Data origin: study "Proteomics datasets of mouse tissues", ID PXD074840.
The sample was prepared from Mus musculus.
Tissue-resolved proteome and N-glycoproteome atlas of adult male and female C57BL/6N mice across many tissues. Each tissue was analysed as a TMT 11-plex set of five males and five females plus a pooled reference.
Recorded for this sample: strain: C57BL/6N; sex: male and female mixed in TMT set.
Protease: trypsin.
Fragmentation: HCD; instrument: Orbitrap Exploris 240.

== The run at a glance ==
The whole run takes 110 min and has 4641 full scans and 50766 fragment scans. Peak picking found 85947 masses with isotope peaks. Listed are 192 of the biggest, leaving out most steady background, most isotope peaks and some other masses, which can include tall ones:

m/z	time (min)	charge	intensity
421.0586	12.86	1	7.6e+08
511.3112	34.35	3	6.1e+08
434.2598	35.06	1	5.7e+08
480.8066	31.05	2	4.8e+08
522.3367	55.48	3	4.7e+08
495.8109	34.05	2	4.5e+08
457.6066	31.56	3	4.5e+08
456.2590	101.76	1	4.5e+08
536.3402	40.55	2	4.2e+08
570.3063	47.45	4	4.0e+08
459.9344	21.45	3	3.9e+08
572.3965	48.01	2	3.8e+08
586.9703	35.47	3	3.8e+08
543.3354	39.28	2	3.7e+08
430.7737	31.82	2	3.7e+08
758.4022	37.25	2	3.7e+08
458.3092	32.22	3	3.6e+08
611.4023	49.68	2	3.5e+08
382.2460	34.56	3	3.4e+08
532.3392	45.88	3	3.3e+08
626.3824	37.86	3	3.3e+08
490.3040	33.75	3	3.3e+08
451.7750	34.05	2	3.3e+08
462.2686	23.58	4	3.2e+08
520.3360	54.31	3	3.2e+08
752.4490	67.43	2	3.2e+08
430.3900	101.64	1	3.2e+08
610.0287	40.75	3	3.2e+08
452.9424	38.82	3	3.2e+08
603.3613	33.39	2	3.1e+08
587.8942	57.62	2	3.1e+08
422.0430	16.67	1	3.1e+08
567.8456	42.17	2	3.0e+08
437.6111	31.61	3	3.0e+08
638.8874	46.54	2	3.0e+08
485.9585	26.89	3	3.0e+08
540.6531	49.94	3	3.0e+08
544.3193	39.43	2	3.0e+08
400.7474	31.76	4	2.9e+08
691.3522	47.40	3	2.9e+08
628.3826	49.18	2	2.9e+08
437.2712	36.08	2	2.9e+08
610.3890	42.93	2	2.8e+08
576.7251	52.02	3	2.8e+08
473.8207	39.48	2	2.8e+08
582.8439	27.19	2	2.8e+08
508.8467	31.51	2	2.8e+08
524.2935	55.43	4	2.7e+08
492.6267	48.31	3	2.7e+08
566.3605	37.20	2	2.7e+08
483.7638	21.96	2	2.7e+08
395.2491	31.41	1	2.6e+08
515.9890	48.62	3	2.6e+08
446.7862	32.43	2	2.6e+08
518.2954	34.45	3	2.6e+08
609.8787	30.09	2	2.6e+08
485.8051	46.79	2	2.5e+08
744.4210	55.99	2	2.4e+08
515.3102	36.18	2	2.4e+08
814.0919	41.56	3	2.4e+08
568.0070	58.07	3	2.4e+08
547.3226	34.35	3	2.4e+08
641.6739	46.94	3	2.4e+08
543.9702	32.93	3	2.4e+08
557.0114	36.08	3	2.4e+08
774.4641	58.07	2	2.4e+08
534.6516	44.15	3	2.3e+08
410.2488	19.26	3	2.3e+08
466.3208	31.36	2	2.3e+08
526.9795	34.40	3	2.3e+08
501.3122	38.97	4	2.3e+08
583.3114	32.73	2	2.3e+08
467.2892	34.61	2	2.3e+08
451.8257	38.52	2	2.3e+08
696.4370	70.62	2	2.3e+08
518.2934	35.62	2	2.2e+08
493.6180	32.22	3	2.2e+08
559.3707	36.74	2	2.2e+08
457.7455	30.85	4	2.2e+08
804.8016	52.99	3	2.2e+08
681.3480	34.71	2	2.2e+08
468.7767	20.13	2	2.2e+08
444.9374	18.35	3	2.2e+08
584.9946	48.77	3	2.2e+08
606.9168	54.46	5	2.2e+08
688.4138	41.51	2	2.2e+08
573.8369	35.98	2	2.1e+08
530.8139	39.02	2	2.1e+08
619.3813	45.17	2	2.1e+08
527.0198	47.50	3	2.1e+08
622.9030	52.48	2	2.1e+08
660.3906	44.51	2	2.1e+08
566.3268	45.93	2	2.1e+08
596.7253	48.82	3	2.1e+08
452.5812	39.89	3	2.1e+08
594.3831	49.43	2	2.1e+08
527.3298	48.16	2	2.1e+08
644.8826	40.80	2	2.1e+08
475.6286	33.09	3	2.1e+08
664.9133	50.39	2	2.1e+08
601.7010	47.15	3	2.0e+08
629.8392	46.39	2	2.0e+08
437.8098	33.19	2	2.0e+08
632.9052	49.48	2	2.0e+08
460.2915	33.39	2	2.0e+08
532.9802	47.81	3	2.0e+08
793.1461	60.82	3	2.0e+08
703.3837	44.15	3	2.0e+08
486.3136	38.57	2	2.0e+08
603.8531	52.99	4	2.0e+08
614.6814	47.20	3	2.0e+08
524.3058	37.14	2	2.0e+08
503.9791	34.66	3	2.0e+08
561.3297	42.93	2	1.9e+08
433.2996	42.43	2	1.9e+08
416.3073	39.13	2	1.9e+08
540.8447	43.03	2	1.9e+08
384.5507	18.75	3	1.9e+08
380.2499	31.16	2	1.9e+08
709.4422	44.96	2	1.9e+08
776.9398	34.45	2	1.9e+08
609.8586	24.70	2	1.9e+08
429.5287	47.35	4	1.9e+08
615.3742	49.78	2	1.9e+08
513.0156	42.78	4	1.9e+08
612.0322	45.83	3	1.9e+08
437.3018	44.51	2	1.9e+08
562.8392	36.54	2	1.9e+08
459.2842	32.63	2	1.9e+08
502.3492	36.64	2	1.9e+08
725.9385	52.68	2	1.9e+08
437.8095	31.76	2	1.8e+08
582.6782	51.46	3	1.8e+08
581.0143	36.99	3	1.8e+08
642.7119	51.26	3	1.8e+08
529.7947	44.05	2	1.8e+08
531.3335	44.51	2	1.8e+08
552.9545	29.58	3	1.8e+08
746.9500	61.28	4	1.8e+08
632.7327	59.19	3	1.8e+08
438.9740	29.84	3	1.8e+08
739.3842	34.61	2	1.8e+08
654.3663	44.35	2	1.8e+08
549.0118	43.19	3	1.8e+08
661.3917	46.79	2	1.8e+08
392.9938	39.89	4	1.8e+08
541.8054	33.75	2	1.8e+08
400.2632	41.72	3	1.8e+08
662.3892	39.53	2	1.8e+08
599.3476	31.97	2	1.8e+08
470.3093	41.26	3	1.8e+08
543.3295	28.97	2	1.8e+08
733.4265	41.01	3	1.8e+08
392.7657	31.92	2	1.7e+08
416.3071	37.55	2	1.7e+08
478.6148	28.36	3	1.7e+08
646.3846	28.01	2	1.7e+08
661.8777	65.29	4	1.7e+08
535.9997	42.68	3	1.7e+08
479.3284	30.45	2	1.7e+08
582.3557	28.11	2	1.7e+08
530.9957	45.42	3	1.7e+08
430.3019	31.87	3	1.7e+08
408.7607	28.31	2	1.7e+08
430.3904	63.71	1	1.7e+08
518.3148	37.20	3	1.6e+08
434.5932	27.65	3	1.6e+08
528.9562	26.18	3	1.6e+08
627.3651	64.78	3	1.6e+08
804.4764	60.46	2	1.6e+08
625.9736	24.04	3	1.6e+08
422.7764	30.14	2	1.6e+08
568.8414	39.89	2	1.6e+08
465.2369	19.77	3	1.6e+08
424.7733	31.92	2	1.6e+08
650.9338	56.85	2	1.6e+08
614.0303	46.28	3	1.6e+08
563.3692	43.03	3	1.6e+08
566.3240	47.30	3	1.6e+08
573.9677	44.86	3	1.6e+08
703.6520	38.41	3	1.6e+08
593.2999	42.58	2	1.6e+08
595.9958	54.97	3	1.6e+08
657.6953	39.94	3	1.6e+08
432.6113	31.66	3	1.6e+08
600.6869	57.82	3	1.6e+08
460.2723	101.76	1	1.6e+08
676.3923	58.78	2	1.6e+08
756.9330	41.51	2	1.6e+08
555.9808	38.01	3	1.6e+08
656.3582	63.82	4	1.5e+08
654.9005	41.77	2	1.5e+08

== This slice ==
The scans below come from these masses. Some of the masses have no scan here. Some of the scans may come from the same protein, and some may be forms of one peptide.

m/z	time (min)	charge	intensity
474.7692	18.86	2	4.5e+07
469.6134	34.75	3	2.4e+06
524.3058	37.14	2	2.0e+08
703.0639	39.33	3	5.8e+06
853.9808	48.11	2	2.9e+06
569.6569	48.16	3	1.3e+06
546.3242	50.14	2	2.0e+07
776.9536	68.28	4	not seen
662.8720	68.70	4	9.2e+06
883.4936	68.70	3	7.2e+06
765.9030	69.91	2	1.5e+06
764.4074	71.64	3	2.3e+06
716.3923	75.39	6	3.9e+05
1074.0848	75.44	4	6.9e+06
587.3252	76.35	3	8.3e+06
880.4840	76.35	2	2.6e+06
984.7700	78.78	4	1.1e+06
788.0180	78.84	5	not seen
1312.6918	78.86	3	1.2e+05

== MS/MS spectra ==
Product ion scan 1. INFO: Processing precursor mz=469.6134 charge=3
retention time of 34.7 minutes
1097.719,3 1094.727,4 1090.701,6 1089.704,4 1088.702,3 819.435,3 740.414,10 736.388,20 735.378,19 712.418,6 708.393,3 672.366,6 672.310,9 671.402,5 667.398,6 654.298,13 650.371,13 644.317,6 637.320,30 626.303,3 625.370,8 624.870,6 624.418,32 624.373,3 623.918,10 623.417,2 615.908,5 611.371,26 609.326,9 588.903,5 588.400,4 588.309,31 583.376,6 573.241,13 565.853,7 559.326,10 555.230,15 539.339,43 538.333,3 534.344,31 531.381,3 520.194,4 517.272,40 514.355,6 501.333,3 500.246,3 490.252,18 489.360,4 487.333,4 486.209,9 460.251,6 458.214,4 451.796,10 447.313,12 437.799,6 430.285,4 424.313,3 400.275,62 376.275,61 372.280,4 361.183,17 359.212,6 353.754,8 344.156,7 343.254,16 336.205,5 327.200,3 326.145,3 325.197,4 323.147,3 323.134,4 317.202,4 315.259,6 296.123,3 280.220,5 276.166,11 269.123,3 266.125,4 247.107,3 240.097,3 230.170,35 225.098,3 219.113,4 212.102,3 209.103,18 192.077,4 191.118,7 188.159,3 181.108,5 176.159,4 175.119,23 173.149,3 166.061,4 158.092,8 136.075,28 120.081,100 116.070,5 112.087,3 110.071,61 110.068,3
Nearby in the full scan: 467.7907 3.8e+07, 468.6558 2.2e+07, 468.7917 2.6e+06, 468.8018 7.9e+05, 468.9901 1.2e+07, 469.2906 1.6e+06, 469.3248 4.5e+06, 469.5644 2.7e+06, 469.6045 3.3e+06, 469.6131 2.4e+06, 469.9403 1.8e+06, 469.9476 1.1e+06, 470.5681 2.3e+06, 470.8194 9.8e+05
Match: (tmt)-SLEQSGSLK(tmt), probability 0.90
Protein: Lambda-crystallin homolog (Cryl1, Q99KP3)
Matched peaks: cleaved tag 230.17, b1 317.20, y1 376.28, b2 430.29, y2 489.36, b3 559.33

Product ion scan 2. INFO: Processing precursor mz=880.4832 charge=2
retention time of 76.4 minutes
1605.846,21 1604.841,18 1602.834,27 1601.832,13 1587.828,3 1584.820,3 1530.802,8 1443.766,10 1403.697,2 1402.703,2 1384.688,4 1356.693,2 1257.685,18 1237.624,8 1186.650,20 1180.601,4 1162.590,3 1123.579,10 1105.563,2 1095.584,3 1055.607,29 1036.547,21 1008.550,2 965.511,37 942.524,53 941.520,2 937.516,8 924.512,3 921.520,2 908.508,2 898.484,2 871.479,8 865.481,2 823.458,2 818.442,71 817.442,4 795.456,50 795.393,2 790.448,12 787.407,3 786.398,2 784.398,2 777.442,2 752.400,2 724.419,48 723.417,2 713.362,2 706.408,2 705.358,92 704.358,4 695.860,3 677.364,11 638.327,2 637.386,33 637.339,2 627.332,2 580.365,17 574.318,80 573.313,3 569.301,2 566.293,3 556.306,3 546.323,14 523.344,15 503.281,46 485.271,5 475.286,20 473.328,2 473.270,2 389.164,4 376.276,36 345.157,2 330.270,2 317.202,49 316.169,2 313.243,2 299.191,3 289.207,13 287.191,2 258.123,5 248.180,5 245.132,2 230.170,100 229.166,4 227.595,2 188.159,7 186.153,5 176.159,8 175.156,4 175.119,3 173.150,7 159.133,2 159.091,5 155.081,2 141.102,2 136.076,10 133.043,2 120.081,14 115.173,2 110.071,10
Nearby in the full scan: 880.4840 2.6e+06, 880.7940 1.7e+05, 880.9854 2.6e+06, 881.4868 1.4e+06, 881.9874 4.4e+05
Match: (tmt)-SWAMLFASGGFK(tmt), probability 0.99
Protein: Lambda-crystallin homolog (Cryl1, Q99KP3)
Matched peaks: imm(F) 120.08, imm(W) 159.09, cleaved tag 230.17, internal ML 245.13, internal WA 258.12, a1 289.21, internal AML 316.17, b1 317.20, y1 376.28, internal WAM 389.16, a2 475.29, b2-H2O 485.27, b2 503.28, y2 523.34, a3 546.32, b3-H2O 556.31, b3 574.32, y3 580.37, y4 637.39, a4 677.36, b4 705.36, y5-H2O 706.41, y5 724.42, y6-H2O 777.44, a5 790.45, y6 795.46, b5 818.44, parent-H2O²⁺ 871.48, y7-H2O 924.51, a6 937.52, y7 942.52, b6 965.51, a7 1008.55, b7 1036.55, y8 1055.61, a8 1095.58, b8-H2O 1105.56, b8 1123.58, b9-H2O 1162.59, b9 1180.60, y9 1186.65, b10 1237.62, y10 1257.69, a11 1356.69, b11 1384.69, y11 1443.77

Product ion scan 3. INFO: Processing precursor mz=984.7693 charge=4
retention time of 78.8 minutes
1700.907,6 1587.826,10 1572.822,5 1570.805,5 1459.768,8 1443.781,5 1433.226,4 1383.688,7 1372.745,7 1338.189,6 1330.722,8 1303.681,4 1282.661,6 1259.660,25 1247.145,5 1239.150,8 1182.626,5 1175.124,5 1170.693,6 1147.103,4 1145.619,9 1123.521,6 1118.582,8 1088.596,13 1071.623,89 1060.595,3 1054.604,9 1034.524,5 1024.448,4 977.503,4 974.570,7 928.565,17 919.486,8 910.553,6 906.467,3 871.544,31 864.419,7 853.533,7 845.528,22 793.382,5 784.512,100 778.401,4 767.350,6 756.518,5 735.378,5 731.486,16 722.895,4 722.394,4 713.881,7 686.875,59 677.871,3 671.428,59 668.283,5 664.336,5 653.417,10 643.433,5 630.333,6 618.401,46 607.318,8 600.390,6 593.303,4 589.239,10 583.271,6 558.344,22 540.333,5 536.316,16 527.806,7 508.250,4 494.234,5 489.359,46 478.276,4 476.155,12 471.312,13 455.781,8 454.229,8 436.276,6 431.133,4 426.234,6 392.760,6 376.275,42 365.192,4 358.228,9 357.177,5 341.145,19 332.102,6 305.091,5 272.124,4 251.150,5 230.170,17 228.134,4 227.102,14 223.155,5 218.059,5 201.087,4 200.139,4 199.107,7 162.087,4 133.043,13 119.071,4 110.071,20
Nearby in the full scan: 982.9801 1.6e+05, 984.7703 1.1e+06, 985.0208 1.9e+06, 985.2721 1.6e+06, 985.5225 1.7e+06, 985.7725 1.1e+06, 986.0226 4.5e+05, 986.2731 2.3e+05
Match: (tmt)-QLSLISGC(cam)GNLAEAVEGAVHIQEC(cam)VPENLELK(tmt), probability 0.99
Protein: Lambda-crystallin homolog (Cryl1, Q99KP3)
Matched peaks: imm(H) 110.07, imm(C(cam)) 133.04, internal PE-CO 199.11, internal NL-CO 200.14, internal AE 201.09, internal GC(cam) 218.06, internal HI-CO 223.16, internal PE 227.10, internal NL 228.13, cleaved tag 230.17, internal HI 251.15, internal AEA 272.12, internal SGC(cam) 305.09, internal C(cam)GN 332.10, internal PEN 341.15, internal ENL 357.18, b1 358.23, internal GAVH 365.19, y1 376.28, internal PENL 454.23, b2 471.31, internal VHIQ 478.28, y2 489.36, internal HIQE 508.25, y7-NH3²⁺ 527.81, y7²⁺ 536.32, b3-H2O 540.33, b3 558.34, internal PENLE 583.27, y3-H2O 600.39, y3 618.40, a4 643.43, b4-H2O 653.42, b4 671.43, y4 731.49, a5 756.52, b5 784.51, y5 845.53, b6-H2O 853.53, b6 871.54, b7-H2O 910.55, y13²⁺ 919.49, b7 928.57, y6 974.57, y7-NH3 1054.60, a8 1060.60, y7 1071.62, b8 1088.60, b20²⁺ 1118.58, b9 1145.62, y18²⁺ 1147.10, y8 1170.69, b21²⁺ 1175.12, y19²⁺ 1182.63, b22²⁺ 1239.15, y20²⁺ 1247.15, b10 1259.66, y21²⁺ 1282.66, b23²⁺ 1303.68, y9 1330.72, b11 1372.75, b24²⁺ 1383.69, b25²⁺ 1433.23, b12 1443.78, y10 1459.77, y11-NH3 1570.81, b13 1572.82, y11 1587.83, y12 1700.91

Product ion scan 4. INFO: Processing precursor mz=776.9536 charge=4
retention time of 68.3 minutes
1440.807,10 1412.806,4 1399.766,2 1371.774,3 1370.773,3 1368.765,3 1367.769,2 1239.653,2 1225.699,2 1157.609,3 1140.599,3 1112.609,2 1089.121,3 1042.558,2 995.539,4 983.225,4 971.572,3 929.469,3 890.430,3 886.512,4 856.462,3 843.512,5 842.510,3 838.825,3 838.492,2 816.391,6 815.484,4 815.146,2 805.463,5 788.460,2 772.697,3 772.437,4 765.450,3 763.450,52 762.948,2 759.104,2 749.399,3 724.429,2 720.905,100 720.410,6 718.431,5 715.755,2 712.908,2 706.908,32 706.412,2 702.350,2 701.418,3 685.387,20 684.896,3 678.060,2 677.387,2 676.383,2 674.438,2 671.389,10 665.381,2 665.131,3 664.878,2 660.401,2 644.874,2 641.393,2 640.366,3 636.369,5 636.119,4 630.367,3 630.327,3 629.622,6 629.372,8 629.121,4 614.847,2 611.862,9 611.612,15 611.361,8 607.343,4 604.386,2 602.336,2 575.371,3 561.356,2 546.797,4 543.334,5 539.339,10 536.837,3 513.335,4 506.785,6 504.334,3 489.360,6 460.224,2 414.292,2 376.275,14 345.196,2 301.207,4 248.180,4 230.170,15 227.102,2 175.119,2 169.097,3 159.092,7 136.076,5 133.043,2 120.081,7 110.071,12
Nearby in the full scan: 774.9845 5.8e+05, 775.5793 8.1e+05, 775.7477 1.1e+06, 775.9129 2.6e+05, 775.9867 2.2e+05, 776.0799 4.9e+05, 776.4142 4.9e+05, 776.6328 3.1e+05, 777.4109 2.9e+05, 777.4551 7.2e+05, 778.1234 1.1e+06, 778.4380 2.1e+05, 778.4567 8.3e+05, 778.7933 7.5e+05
Match: (tmt)-VK(tmt)LYDIEQQQITDALENIRK(tmt), probability 0.90
Protein: Lambda-crystallin homolog (Cryl1, Q99KP3)
Matched peaks: imm(Y) 136.08, cleaved tag 230.17, y1 376.28, y7²⁺ 536.84, b5²⁺ 539.34, y9²⁺ 644.87, b7²⁺ 660.40, y10²⁺ 701.42, b8²⁺ 724.43, y11²⁺ 765.45, parent-NH3⁴⁺ 772.70, b9²⁺ 788.46

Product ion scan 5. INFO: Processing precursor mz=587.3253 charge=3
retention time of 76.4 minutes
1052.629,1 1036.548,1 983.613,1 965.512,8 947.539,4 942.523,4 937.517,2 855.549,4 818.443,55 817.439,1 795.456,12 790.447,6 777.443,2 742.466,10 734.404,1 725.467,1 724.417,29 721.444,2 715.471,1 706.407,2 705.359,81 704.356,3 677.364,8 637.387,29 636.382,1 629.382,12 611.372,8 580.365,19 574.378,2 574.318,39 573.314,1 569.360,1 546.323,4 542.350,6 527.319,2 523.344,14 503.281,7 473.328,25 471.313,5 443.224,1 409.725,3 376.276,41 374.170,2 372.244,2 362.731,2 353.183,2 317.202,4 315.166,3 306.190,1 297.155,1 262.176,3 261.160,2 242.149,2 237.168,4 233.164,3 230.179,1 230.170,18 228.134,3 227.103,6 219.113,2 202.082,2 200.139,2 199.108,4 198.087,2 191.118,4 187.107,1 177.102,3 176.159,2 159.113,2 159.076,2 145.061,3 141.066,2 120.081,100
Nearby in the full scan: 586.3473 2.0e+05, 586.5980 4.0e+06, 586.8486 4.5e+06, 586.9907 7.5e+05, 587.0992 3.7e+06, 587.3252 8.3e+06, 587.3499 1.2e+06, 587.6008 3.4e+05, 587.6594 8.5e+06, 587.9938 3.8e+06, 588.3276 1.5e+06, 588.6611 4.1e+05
The same neutral mass as scan 2, at another charge and at about the same time. Recurring here: scan 2's b7, y1, y2, y3, y4, y5, y6 and y7.
Match: (tmt)-SWAMLFASGGFK(tmt), probability 0.99
Protein: Lambda-crystallin homolog (Cryl1, Q99KP3)
Matched peaks: imm(F) 120.08, internal AS-H2O 141.07, internal SG 145.06, internal AS 159.08, internal FA-CO 191.12, internal SGG 202.08, internal FA 219.11, cleaved tag 230.17, internal LF-CO 233.16, internal LF 261.16, y2²⁺ 262.18, b1 317.20, y1 376.28, b2 503.28, y2 523.34, a3 546.32, b3 574.32, y3 580.37, y4 637.39, a4 677.36, b4 705.36, y5-H2O 706.41, y5 724.42, y6-H2O 777.44, a5 790.45, y6 795.46, b5 818.44, a6 937.52, y7 942.52, b6 965.51, b7 1036.55

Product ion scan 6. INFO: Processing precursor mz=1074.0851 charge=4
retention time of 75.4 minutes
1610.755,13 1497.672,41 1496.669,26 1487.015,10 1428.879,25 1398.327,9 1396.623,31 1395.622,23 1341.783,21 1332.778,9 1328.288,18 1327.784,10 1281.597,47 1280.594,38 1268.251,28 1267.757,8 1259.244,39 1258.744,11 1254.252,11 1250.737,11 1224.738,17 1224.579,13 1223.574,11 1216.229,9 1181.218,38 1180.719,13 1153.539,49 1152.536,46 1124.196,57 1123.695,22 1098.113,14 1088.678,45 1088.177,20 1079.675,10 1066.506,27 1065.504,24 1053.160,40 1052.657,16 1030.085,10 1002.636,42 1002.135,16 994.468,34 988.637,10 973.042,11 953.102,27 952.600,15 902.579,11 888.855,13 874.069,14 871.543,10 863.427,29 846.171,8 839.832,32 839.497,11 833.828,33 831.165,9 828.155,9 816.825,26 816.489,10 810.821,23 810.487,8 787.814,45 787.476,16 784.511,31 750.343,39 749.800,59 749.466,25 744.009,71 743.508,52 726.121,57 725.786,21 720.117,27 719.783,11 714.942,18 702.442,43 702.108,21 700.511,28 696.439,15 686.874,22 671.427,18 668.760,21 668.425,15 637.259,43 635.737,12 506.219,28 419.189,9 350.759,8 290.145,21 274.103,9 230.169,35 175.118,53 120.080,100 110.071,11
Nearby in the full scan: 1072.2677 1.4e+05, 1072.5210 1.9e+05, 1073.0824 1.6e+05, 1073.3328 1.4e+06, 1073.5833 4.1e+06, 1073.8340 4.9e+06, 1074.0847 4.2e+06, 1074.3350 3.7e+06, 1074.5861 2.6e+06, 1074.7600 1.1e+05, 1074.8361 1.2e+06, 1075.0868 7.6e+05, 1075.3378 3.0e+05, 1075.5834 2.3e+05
Against scan 3, this peptide measures about 357.26 Da heavier. Shared peaks include that scan's b4, b5 and b6. Shifted by that mass, divided by the ion's charge: that scan's y7 to 1428.88 (y8 here), y7²⁺ to 714.94 (y8²⁺ here), y13²⁺ to 1098.11 (y14²⁺ here).
Match: (tmt)-QLSLISGC(cam)GNLAEAVEGAVHIQEC(cam)VPENLELK(tmt)K(tmt), probability 0.60
Protein: Lambda-crystallin homolog (Cryl1, Q99KP3), if the peptide is right
Matched peaks: imm(H) 110.07, cleaved tag 230.17, b4 671.43, y8²⁺ 714.94, b5 784.51, b6 871.54, y12²⁺ 973.04, y14²⁺ 1098.11, y8 1428.88

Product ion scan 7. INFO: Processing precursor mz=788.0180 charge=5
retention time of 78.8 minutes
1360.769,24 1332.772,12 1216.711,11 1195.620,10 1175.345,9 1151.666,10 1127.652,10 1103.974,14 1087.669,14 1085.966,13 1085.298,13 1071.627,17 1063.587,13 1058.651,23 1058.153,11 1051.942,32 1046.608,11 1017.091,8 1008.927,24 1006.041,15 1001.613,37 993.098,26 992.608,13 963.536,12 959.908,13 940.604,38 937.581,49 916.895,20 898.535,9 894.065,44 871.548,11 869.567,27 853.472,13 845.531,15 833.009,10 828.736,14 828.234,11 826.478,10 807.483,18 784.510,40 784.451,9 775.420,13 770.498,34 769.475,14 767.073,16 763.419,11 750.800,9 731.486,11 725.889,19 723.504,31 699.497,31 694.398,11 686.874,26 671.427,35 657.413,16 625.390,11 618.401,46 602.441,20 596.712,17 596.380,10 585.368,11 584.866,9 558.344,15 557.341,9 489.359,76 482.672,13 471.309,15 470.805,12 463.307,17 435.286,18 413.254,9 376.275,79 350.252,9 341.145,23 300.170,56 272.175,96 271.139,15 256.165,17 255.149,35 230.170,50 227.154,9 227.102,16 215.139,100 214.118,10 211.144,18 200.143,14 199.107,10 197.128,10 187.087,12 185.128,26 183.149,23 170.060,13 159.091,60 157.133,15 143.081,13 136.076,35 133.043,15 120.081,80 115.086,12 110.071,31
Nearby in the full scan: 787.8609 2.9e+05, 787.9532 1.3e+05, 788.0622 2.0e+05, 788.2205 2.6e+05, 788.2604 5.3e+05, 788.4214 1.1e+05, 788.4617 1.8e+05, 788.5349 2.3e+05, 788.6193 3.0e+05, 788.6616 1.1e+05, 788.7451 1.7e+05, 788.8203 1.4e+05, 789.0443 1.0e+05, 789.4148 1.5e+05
The same neutral mass as scan 3, at another charge and at about the same time. Shared peaks include scan 3's b5, b6, y1, y2, y3, y4, y5 and y7.
Match: (tmt)-QLSLISGC(cam)GNLAEAVEGAVHIQEC(cam)VPENLELK(tmt), probability 0.90
Protein: Lambda-crystallin homolog (Cryl1, Q99KP3)
Matched peaks: imm(H) 110.07, imm(C(cam)) 133.04, cleaved tag 230.17, y1 376.28, b2 471.31, y2 489.36, b3 558.34, y3 618.40, b4 671.43, y4 731.49, b5 784.51, y5 845.53, b6 871.55, y7 1071.63
Apparently also in the isolation window: (tmt)-LGGSLIVAFEGSPV (2+, m/z 787.95): y2 215.14, b5 657.41, b6 770.50, b7 869.57, b8 940.60, b9 1087.67, b10 1216.71, b12 1360.77

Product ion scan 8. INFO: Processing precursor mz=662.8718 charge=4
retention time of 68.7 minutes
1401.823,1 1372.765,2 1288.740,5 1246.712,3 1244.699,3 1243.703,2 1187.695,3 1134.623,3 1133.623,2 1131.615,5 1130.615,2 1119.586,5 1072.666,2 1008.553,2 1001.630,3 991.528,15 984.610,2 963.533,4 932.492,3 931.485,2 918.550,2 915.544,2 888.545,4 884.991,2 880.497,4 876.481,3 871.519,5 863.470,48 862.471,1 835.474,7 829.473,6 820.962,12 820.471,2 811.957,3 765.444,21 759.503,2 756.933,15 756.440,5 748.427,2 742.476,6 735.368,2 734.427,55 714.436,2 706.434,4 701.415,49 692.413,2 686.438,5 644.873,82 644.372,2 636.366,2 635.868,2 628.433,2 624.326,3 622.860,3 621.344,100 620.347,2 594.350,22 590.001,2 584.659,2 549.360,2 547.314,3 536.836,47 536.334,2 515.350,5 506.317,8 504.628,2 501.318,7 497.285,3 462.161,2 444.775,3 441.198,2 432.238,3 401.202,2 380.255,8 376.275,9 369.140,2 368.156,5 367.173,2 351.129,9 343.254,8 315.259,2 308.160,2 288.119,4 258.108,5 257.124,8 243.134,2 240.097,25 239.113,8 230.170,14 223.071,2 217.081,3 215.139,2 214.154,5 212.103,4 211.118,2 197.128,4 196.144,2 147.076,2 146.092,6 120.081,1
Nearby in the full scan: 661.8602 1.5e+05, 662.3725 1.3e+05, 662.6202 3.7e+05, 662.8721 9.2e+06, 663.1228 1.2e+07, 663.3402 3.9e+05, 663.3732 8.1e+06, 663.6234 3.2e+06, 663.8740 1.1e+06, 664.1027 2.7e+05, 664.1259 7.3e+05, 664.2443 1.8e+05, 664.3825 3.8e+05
Against scan 4, the neutral mass is about 456.33 Da lighter. Recurring here: that scan's y1, y7²⁺, y9²⁺, y10²⁺ and y11²⁺.
Match: (tmt)-LYDIEQQQITDALENIRK(tmt), probability 0.99
Protein: Lambda-crystallin homolog (Cryl1, Q99KP3)
Matched peaks: internal IT-H2O 197.13, internal IT 215.14, internal TD 217.08, cleaved tag 230.17, internal EQ-H2O 240.10, internal IE 243.13, internal QQ 257.12, internal EQ 258.11, internal TDA 288.12, a1 315.26, b1 343.25, y1 376.28, y4²⁺ 380.26, internal ITDA 401.20, y5²⁺ 444.78, y6²⁺ 501.32, b2 506.32, y2-NH3 515.35, y7²⁺ 536.84, y8²⁺ 594.35, b3 621.34, y3-NH3 628.43, y9-H2O²⁺ 635.87, y9-NH3²⁺ 636.37, y9²⁺ 644.87, y10-H2O²⁺ 692.41, y10²⁺ 701.42, a4 706.43, b4 734.43, y4-NH3 742.48, y11-H2O²⁺ 756.44, y11-NH3²⁺ 756.93, y4 759.50, y11²⁺ 765.44, y12-H2O²⁺ 820.47, y12-NH3²⁺ 820.96, y12²⁺ 829.47, a5 835.47, b5 863.47, y5-NH3 871.52, y13-NH3²⁺ 884.99, y5 888.55, a6 963.53, y6-NH3 984.61, b6 991.53, y6 1001.63, y7 1072.67, b7 1119.59, y8 1187.70, y9 1288.74, y10 1401.82

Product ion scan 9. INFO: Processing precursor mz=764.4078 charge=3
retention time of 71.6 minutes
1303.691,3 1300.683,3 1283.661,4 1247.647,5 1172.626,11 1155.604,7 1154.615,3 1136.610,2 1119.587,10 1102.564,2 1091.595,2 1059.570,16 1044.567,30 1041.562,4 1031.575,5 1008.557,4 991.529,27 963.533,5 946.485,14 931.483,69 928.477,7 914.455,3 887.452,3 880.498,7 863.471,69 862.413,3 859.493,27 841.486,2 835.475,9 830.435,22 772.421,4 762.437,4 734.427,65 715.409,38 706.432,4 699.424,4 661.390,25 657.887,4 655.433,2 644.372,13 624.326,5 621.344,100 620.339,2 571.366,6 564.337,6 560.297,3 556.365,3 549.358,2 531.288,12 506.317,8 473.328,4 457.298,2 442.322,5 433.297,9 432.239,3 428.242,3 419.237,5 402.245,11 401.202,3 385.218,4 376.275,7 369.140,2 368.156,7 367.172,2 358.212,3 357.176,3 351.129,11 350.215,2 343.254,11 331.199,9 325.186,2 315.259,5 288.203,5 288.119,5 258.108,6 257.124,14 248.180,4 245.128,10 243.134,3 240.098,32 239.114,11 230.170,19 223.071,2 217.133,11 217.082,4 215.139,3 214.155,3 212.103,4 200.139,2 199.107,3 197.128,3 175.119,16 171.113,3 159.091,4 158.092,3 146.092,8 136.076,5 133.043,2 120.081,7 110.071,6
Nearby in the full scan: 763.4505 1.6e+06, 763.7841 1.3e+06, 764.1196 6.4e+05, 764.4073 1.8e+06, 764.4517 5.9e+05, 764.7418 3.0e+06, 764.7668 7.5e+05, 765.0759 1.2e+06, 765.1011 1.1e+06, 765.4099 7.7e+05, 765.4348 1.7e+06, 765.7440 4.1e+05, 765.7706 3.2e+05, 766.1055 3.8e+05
Against scan 8, this peptide measures about 357.26 Da lighter. Shared peaks include scan 8's b1, b2, b3, b4, b5, b6 and b7. Moved by the same mass, divided by the ion's charge: that scan's y4 to 402.25 (y3 here), y5 to 531.29 (y4 here), y6 to 644.37 (y5 here), y7 to 715.41 (y6 here), y7²⁺ to 358.21 (y6²⁺ here).
Match: (tmt)-LYDIEQQQITDALENIR, probability 0.99
Protein: Lambda-crystallin homolog (Cryl1, Q99KP3)
Matched peaks: imm(Y) 136.08, y1-NH3 158.09, y1 175.12, internal IT-H2O 197.13, internal IT 215.14, internal TD 217.08, cleaved tag 230.17, internal EQ-H2O 240.10, internal IE 243.13, internal QQ 257.12, internal EQ 258.11, internal TDA 288.12, y2 288.20, a1 315.26, b1 343.25, internal LEN 357.18, y6²⁺ 358.21, y3-NH3 385.22, internal ITDA 401.20, y3 402.25, b2 506.32, y4 531.29, b3 621.34, y5 644.37, a4 706.43, y6 715.41, b4 734.43, y7 830.44, a5 835.48, b5 863.47, y8-NH3 914.46, y8 931.48, a6 963.53, b6 991.53, y9 1044.57, a7 1091.60, b7-NH3 1102.56, b7 1119.59, y10-H2O 1154.62, y10-NH3 1155.60, y10 1172.63, b8 1247.65, y11-NH3 1283.66, y11 1300.68

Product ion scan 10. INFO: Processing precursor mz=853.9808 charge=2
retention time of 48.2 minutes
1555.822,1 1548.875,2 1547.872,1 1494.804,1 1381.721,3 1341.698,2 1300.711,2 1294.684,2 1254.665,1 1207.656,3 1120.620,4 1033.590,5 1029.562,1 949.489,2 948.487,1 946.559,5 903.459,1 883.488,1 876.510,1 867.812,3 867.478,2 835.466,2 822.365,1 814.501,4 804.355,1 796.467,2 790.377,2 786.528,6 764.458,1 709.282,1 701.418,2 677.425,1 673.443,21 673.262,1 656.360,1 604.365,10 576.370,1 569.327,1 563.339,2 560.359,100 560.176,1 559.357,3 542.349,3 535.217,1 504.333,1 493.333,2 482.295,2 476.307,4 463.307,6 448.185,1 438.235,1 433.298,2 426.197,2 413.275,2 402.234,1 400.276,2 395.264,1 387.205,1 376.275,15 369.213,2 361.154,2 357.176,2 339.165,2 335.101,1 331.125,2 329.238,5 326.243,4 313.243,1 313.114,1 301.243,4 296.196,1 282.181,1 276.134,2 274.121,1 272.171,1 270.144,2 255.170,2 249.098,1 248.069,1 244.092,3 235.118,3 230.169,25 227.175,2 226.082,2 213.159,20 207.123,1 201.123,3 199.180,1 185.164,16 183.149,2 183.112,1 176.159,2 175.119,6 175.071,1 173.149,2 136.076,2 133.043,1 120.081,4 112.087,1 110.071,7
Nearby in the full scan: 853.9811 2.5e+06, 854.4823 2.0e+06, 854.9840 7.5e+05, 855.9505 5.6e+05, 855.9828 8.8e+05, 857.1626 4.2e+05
Match: VILSSSSSC(cam)LLPSK(tmt), probability 0.99
Protein: Lambda-crystallin homolog (Cryl1, Q99KP3)
Matched peaks: imm(C(cam)) 133.04, internal SS 175.07, internal LS-H2O 183.11, a2 185.16, internal IL-CO 199.18, internal LS 201.12, b2 213.16, internal IL 227.18, cleaved tag 230.17, internal SC(cam) 248.07, internal C(cam)L 274.12, b3 326.24, internal SSC(cam) 335.10, internal SC(cam)L 361.15, y1 376.28, internal C(cam)LL 387.21, b4-H2O 395.26, b4 413.28, internal SSC(cam)L 448.19, y2 463.31, b5-H2O 482.30, y3-H2O 542.35, y3 560.36, b6-H2O 569.33, b7-H2O 656.36, y4 673.44, y5 786.53, y6 946.56, y7 1033.59, y8 1120.62, y9 1207.66, y10 1294.68, y11 1381.72, y12 1494.80

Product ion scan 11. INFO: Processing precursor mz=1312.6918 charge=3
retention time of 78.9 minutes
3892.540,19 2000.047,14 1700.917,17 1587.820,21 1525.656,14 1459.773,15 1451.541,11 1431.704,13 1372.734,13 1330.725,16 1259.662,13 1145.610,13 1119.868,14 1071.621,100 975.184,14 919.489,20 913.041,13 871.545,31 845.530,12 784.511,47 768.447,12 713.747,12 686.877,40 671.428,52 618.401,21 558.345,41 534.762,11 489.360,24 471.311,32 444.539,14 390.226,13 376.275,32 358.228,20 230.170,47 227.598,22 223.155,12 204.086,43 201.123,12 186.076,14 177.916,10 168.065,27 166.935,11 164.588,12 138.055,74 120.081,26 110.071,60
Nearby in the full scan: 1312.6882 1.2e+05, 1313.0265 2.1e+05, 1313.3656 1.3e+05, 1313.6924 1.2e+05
The same neutral mass as scan 7, in a different charge state and at about the same time. Recurring here: that scan's b4, b5, b6, y1, y2, y3, y5 and y7.
Match: (tmt)-QLSLISGC(cam)GNLAEAVEGAVHIQEC(cam)VPENLELK(tmt), probability 0.99
Protein: Lambda-crystallin homolog (Cryl1, Q99KP3)
Matched peaks: imm(H) 110.07, internal LS 201.12, cleaved tag 230.17, b1 358.23, y1 376.28, b2 471.31, y2 489.36, b3 558.35, y3 618.40, b4 671.43, b5 784.51, y5 845.53, b6 871.55, y13²⁺ 919.49, y7 1071.62, b9 1145.61, b10 1259.66, y9 1330.73, b11 1372.73, y10 1459.77, y11 1587.82, y12 1700.92, b18 2000.05

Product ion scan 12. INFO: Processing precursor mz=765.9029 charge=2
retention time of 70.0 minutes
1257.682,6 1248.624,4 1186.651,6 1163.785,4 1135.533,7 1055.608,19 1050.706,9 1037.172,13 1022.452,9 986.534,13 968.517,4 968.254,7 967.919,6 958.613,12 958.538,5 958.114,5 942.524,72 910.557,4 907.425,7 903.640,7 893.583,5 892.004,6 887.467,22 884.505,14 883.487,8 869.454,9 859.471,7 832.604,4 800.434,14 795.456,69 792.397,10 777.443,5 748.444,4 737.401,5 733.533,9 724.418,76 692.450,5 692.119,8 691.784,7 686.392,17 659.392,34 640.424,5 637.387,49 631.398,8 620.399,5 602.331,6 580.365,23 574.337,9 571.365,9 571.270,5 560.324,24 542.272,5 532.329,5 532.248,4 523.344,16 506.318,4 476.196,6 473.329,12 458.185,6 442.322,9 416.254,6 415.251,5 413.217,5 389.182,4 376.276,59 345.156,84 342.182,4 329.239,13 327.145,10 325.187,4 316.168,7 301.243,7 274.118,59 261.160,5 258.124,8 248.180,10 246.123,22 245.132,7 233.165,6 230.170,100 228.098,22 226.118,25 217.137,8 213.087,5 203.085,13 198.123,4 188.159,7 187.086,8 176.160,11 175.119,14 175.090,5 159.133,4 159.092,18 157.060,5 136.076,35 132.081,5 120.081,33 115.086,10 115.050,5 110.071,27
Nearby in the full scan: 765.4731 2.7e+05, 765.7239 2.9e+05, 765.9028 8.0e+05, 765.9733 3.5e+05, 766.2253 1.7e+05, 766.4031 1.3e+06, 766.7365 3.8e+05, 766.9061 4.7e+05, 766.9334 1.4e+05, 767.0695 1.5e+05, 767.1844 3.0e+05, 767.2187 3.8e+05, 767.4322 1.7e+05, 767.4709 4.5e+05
Against scan 2, the neutral mass is about 229.16 Da lighter. The peaks in common include scan 2's y3, y4, y5, y6, y7, y8, y9 and y10. Shifted by that mass: scan 2's b2 to 274.12, b3 to 345.16, b4 to 476.20.
Match: SWAMLFASGGFK(tmt), probability 0.99
Protein: Lambda-crystallin homolog (Cryl1, Q99KP3)
Matched peaks: internal GG 115.05, imm(F) 120.08, imm(W) 159.09, internal AM-CO 175.09, internal AM 203.09, internal ML-CO 217.14, cleaved tag 230.17, internal LF-CO 233.17, internal ML 245.13, a2 246.12, internal WA 258.12, internal LF 261.16, b2 274.12, internal AML 316.17, b3-H2O 327.15, b3 345.16, y1 376.28, b4-H2O 458.19, b4 476.20, y2-NH3 506.32, y2 523.34, b5-H2O 571.27, y3 580.37, y4 637.39, y5 724.42, y6-H2O 777.44, y6 795.46, y7 942.52, y8 1055.61, y9 1186.65, y10 1257.68

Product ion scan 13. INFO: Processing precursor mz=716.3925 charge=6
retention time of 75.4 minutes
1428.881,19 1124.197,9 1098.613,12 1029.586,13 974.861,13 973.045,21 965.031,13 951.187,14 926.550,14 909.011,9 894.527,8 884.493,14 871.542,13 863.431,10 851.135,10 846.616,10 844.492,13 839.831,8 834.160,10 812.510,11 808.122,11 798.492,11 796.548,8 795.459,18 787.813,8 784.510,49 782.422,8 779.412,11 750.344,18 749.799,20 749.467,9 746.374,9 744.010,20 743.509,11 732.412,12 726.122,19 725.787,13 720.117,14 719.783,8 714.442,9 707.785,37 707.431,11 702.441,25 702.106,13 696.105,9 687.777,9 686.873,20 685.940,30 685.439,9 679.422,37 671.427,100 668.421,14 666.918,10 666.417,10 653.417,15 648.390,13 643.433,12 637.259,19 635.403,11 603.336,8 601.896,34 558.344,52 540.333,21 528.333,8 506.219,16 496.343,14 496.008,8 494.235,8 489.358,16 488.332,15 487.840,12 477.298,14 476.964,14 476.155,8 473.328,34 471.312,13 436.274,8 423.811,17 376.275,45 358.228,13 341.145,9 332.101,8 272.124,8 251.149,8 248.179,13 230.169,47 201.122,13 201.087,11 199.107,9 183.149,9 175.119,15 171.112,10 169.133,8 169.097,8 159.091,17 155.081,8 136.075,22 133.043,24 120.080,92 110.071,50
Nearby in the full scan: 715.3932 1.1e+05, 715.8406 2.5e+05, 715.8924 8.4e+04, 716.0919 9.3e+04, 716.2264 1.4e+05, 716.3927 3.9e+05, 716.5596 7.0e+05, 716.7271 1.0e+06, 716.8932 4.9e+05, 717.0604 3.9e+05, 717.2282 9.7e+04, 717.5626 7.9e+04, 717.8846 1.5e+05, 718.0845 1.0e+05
Compared with scan 7, the neutral mass is about 357.26 Da heavier. Shared peaks include that scan's b2, b3, b4, b5, b6 and y1. Shifted by that mass: scan 7's y2 to 846.62 (y3 here), y7 to 1428.88 (y8 here).
Match: (tmt)-QLSLISGC(cam)GNLAEAVEGAVHIQEC(cam)VPENLELK(tmt)K(tmt), probability 0.98
Protein: Lambda-crystallin homolog (Cryl1, Q99KP3)
Matched peaks: imm(H) 110.07, imm(C(cam)) 133.04, cleaved tag 230.17, internal AEA 272.12, internal C(cam)GN 332.10, internal PEN 341.15, b1 358.23, y1 376.28, y3²⁺ 423.81, b2 471.31, y8³⁺ 476.96, y8³⁺ 13C 477.30, y4²⁺ 488.33, b3-H2O 540.33, b3 558.34, y6²⁺ 601.90, a4 643.43, b4-H2O 653.42, y7²⁺ 666.42, y7²⁺ 13C 666.92, b4 671.43, y14³⁺ 732.41, b5 784.51, y17³⁺ 808.12, y10²⁺ 844.49, y3 846.62, y18³⁺ 851.14, b6 871.54, y11²⁺ 909.01, y12²⁺ 973.05, y13²⁺ 1029.59, y8 1428.88

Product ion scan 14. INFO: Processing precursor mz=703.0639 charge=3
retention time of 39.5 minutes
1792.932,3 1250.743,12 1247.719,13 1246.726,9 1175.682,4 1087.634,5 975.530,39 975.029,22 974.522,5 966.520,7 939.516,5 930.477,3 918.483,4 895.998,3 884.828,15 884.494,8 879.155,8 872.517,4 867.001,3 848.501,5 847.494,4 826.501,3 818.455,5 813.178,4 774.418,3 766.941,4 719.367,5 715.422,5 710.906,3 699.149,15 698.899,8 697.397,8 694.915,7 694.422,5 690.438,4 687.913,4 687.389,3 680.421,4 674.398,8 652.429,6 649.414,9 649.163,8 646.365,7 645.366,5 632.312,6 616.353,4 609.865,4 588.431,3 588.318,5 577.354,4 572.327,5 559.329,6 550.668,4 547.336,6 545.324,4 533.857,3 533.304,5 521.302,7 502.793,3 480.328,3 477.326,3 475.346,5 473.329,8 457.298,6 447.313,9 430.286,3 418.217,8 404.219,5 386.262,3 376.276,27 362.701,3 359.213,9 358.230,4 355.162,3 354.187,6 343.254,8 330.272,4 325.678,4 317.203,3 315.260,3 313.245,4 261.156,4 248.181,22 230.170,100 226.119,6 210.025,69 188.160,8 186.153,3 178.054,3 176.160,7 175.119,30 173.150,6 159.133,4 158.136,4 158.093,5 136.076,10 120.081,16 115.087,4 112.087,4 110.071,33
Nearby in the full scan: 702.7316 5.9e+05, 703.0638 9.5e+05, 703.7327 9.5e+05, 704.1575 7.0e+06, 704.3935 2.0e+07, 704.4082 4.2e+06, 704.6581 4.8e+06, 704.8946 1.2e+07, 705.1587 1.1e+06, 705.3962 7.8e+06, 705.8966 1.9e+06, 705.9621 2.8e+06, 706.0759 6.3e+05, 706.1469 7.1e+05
Against scan 1, the neutral mass is about 700.35 Da heavier. Shared peaks include that scan's b1, b2 and b3.
Match: (tmt)-SLEQSGSLK(tmt)GSLSAER, probability 0.90
Protein: Lambda-crystallin homolog (Cryl1, Q99KP3)
Matched peaks: imm(R-NH3) 112.09, y1-NH3 158.09, y1 175.12, cleaved tag 230.17, b1 317.20, b2 430.29, b3 559.33, b4 687.39, b9²⁺ 694.92, parent-NH3³⁺ 697.40, y12²⁺ 710.91, y7 719.37, b11²⁺ 766.94, b5 774.42, b13²⁺ 867.00, y15²⁺ 896.00, b7 918.48

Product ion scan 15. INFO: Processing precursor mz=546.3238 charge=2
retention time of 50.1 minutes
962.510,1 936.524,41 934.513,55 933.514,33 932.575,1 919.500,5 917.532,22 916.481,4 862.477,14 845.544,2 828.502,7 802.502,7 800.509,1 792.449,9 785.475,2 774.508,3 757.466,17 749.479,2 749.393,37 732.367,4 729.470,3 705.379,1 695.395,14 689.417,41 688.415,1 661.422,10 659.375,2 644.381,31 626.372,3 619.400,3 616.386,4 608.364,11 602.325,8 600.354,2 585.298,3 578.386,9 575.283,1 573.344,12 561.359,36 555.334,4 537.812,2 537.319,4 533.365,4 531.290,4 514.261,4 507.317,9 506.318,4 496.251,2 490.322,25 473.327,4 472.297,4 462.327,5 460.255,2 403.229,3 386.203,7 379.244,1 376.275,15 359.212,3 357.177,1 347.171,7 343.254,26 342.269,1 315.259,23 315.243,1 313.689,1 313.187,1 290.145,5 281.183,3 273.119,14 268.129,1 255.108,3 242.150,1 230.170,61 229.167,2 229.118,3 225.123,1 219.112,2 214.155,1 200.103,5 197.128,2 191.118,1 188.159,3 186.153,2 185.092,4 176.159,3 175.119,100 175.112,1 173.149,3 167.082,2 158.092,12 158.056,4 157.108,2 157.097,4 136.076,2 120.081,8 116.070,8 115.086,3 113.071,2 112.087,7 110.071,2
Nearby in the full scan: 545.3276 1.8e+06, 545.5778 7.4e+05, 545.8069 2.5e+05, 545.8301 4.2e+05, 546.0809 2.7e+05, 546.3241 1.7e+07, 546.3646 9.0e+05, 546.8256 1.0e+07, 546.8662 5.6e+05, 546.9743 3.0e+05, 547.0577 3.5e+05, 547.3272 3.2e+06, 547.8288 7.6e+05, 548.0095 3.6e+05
Match: (tmt)-IFAQLDR, probability 0.99
Protein: Lambda-crystallin homolog (Cryl1, Q99KP3)
Matched peaks: imm(R-NH3) 112.09, imm(F) 120.08, y1-H2O 157.11, y1-NH3 158.09, y1 175.12, internal FA-CO 191.12, internal AQ 200.10, internal QL-CO 214.16, internal FA 219.11, internal LD 229.12, cleaved tag 230.17, internal QL 242.15, y2-NH3 273.12, y2 290.15, internal AQL 313.19, a1 315.26, b1 343.25, internal FAQ 347.17, internal QLD 357.18, y3-NH3 386.20, y3 403.23, internal FAQL 460.26, a2 462.33, b2 490.32, y4-NH3 514.26, y4 531.29, a3 533.37, parent-H2O²⁺ 537.32, parent-NH3²⁺ 537.81, b3 561.36, y5-NH3 585.30, y5 602.33, a4 661.42, b4 689.42, y6-NH3 732.37, y6 749.39, a5 774.51, b5-NH3 785.48, b5 802.50, b6 917.53

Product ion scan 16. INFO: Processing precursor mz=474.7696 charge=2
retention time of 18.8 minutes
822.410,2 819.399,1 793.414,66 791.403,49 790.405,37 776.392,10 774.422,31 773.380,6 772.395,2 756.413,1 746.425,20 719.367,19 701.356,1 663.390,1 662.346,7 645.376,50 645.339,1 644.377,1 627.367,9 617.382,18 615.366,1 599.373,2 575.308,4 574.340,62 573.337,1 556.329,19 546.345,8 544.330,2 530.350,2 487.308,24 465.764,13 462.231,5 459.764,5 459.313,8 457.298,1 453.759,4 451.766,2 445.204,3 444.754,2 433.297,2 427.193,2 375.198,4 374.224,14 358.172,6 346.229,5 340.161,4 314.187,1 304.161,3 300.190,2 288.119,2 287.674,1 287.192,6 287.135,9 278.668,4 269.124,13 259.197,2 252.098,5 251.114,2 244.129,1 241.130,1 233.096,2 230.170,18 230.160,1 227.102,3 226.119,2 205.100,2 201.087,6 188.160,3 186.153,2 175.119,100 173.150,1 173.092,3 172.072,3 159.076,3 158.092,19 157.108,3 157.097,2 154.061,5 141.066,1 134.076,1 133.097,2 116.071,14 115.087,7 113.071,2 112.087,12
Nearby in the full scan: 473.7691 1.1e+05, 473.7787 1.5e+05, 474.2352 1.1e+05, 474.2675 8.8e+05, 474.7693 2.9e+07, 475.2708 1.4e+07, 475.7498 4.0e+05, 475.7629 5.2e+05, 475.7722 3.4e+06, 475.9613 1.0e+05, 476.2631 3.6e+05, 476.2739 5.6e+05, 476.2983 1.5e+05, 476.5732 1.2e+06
Match: (tmt)-GSLSAER, probability 0.99
Protein: Lambda-crystallin homolog (Cryl1, Q99KP3)
Matched peaks: imm(R-NH3) 112.09, internal SA-H2O 141.07, y1-H2O 157.11, y1-NH3 158.09, internal SA 159.08, internal AE-CO 173.09, y1 175.12, internal AE 201.09, cleaved tag 230.17, a1 259.20, y2-NH3 287.14, b1 287.19, internal SAE 288.12, y2 304.16, a2 346.23, y3-NH3 358.17, b2 374.22, y3 375.20, y4-NH3 445.20, a3 459.31, y4 462.23, parent-H2O²⁺ 465.76, b3 487.31, a4 546.35, b4-H2O 556.33, b4 574.34, a5 617.38, b5-H2O 627.37, b5 645.38, y6 662.35, a6 746.43, b6-H2O 756.41, b6 774.42

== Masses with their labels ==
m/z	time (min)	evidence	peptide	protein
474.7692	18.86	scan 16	(tmt)-GSLSAER	Cryl1
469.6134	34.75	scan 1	(tmt)-SLEQSGSLK(tmt)	Cryl1
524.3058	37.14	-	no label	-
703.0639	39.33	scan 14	(tmt)-SLEQSGSLK(tmt)GSLSAER	Cryl1
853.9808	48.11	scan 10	VILSSSSSC(cam)LLPSK(tmt)	Cryl1
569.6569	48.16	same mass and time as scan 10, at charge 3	VILSSSSSC(cam)LLPSK(tmt)	Cryl1
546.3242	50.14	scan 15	(tmt)-IFAQLDR	Cryl1
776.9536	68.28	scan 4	(tmt)-VK(tmt)LYDIEQQQITDALENIRK(tmt)	Cryl1
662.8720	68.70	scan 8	(tmt)-LYDIEQQQITDALENIRK(tmt)	Cryl1
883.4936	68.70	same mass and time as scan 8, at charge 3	(tmt)-LYDIEQQQITDALENIRK(tmt)	Cryl1
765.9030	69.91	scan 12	SWAMLFASGGFK(tmt)	Cryl1
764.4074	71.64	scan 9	(tmt)-LYDIEQQQITDALENIR	Cryl1
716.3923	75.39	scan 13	(tmt)-QLSLISGC(cam)GNLAEAVEGAVHIQEC(cam)VPENLELK(tmt)K(tmt)	Cryl1
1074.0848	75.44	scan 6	(tmt)-QLSLISGC(cam)GNLAEAVEGAVHIQEC(cam)VPENLELK(tmt)K(tmt) (uncertain)	Cryl1, if the peptide is right
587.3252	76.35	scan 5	(tmt)-SWAMLFASGGFK(tmt)	Cryl1
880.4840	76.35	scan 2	(tmt)-SWAMLFASGGFK(tmt)	Cryl1
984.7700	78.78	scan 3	(tmt)-QLSLISGC(cam)GNLAEAVEGAVHIQEC(cam)VPENLELK(tmt)	Cryl1
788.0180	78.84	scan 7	(tmt)-QLSLISGC(cam)GNLAEAVEGAVHIQEC(cam)VPENLELK(tmt)	Cryl1
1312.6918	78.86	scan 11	(tmt)-QLSLISGC(cam)GNLAEAVEGAVHIQEC(cam)VPENLELK(tmt)	Cryl1

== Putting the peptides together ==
- Scans 1, 2, 3, 4, 5, 7, 8, 9, 10, 11, 12, 13, 14, 15 and 16: 11 peptides of Lambda-crystallin homolog (Cryl1, Q99KP3). These scans cover residues 20-51, 55-103, 105-111 and 117-130 of its 319 residues. Scan 6 may belong here too.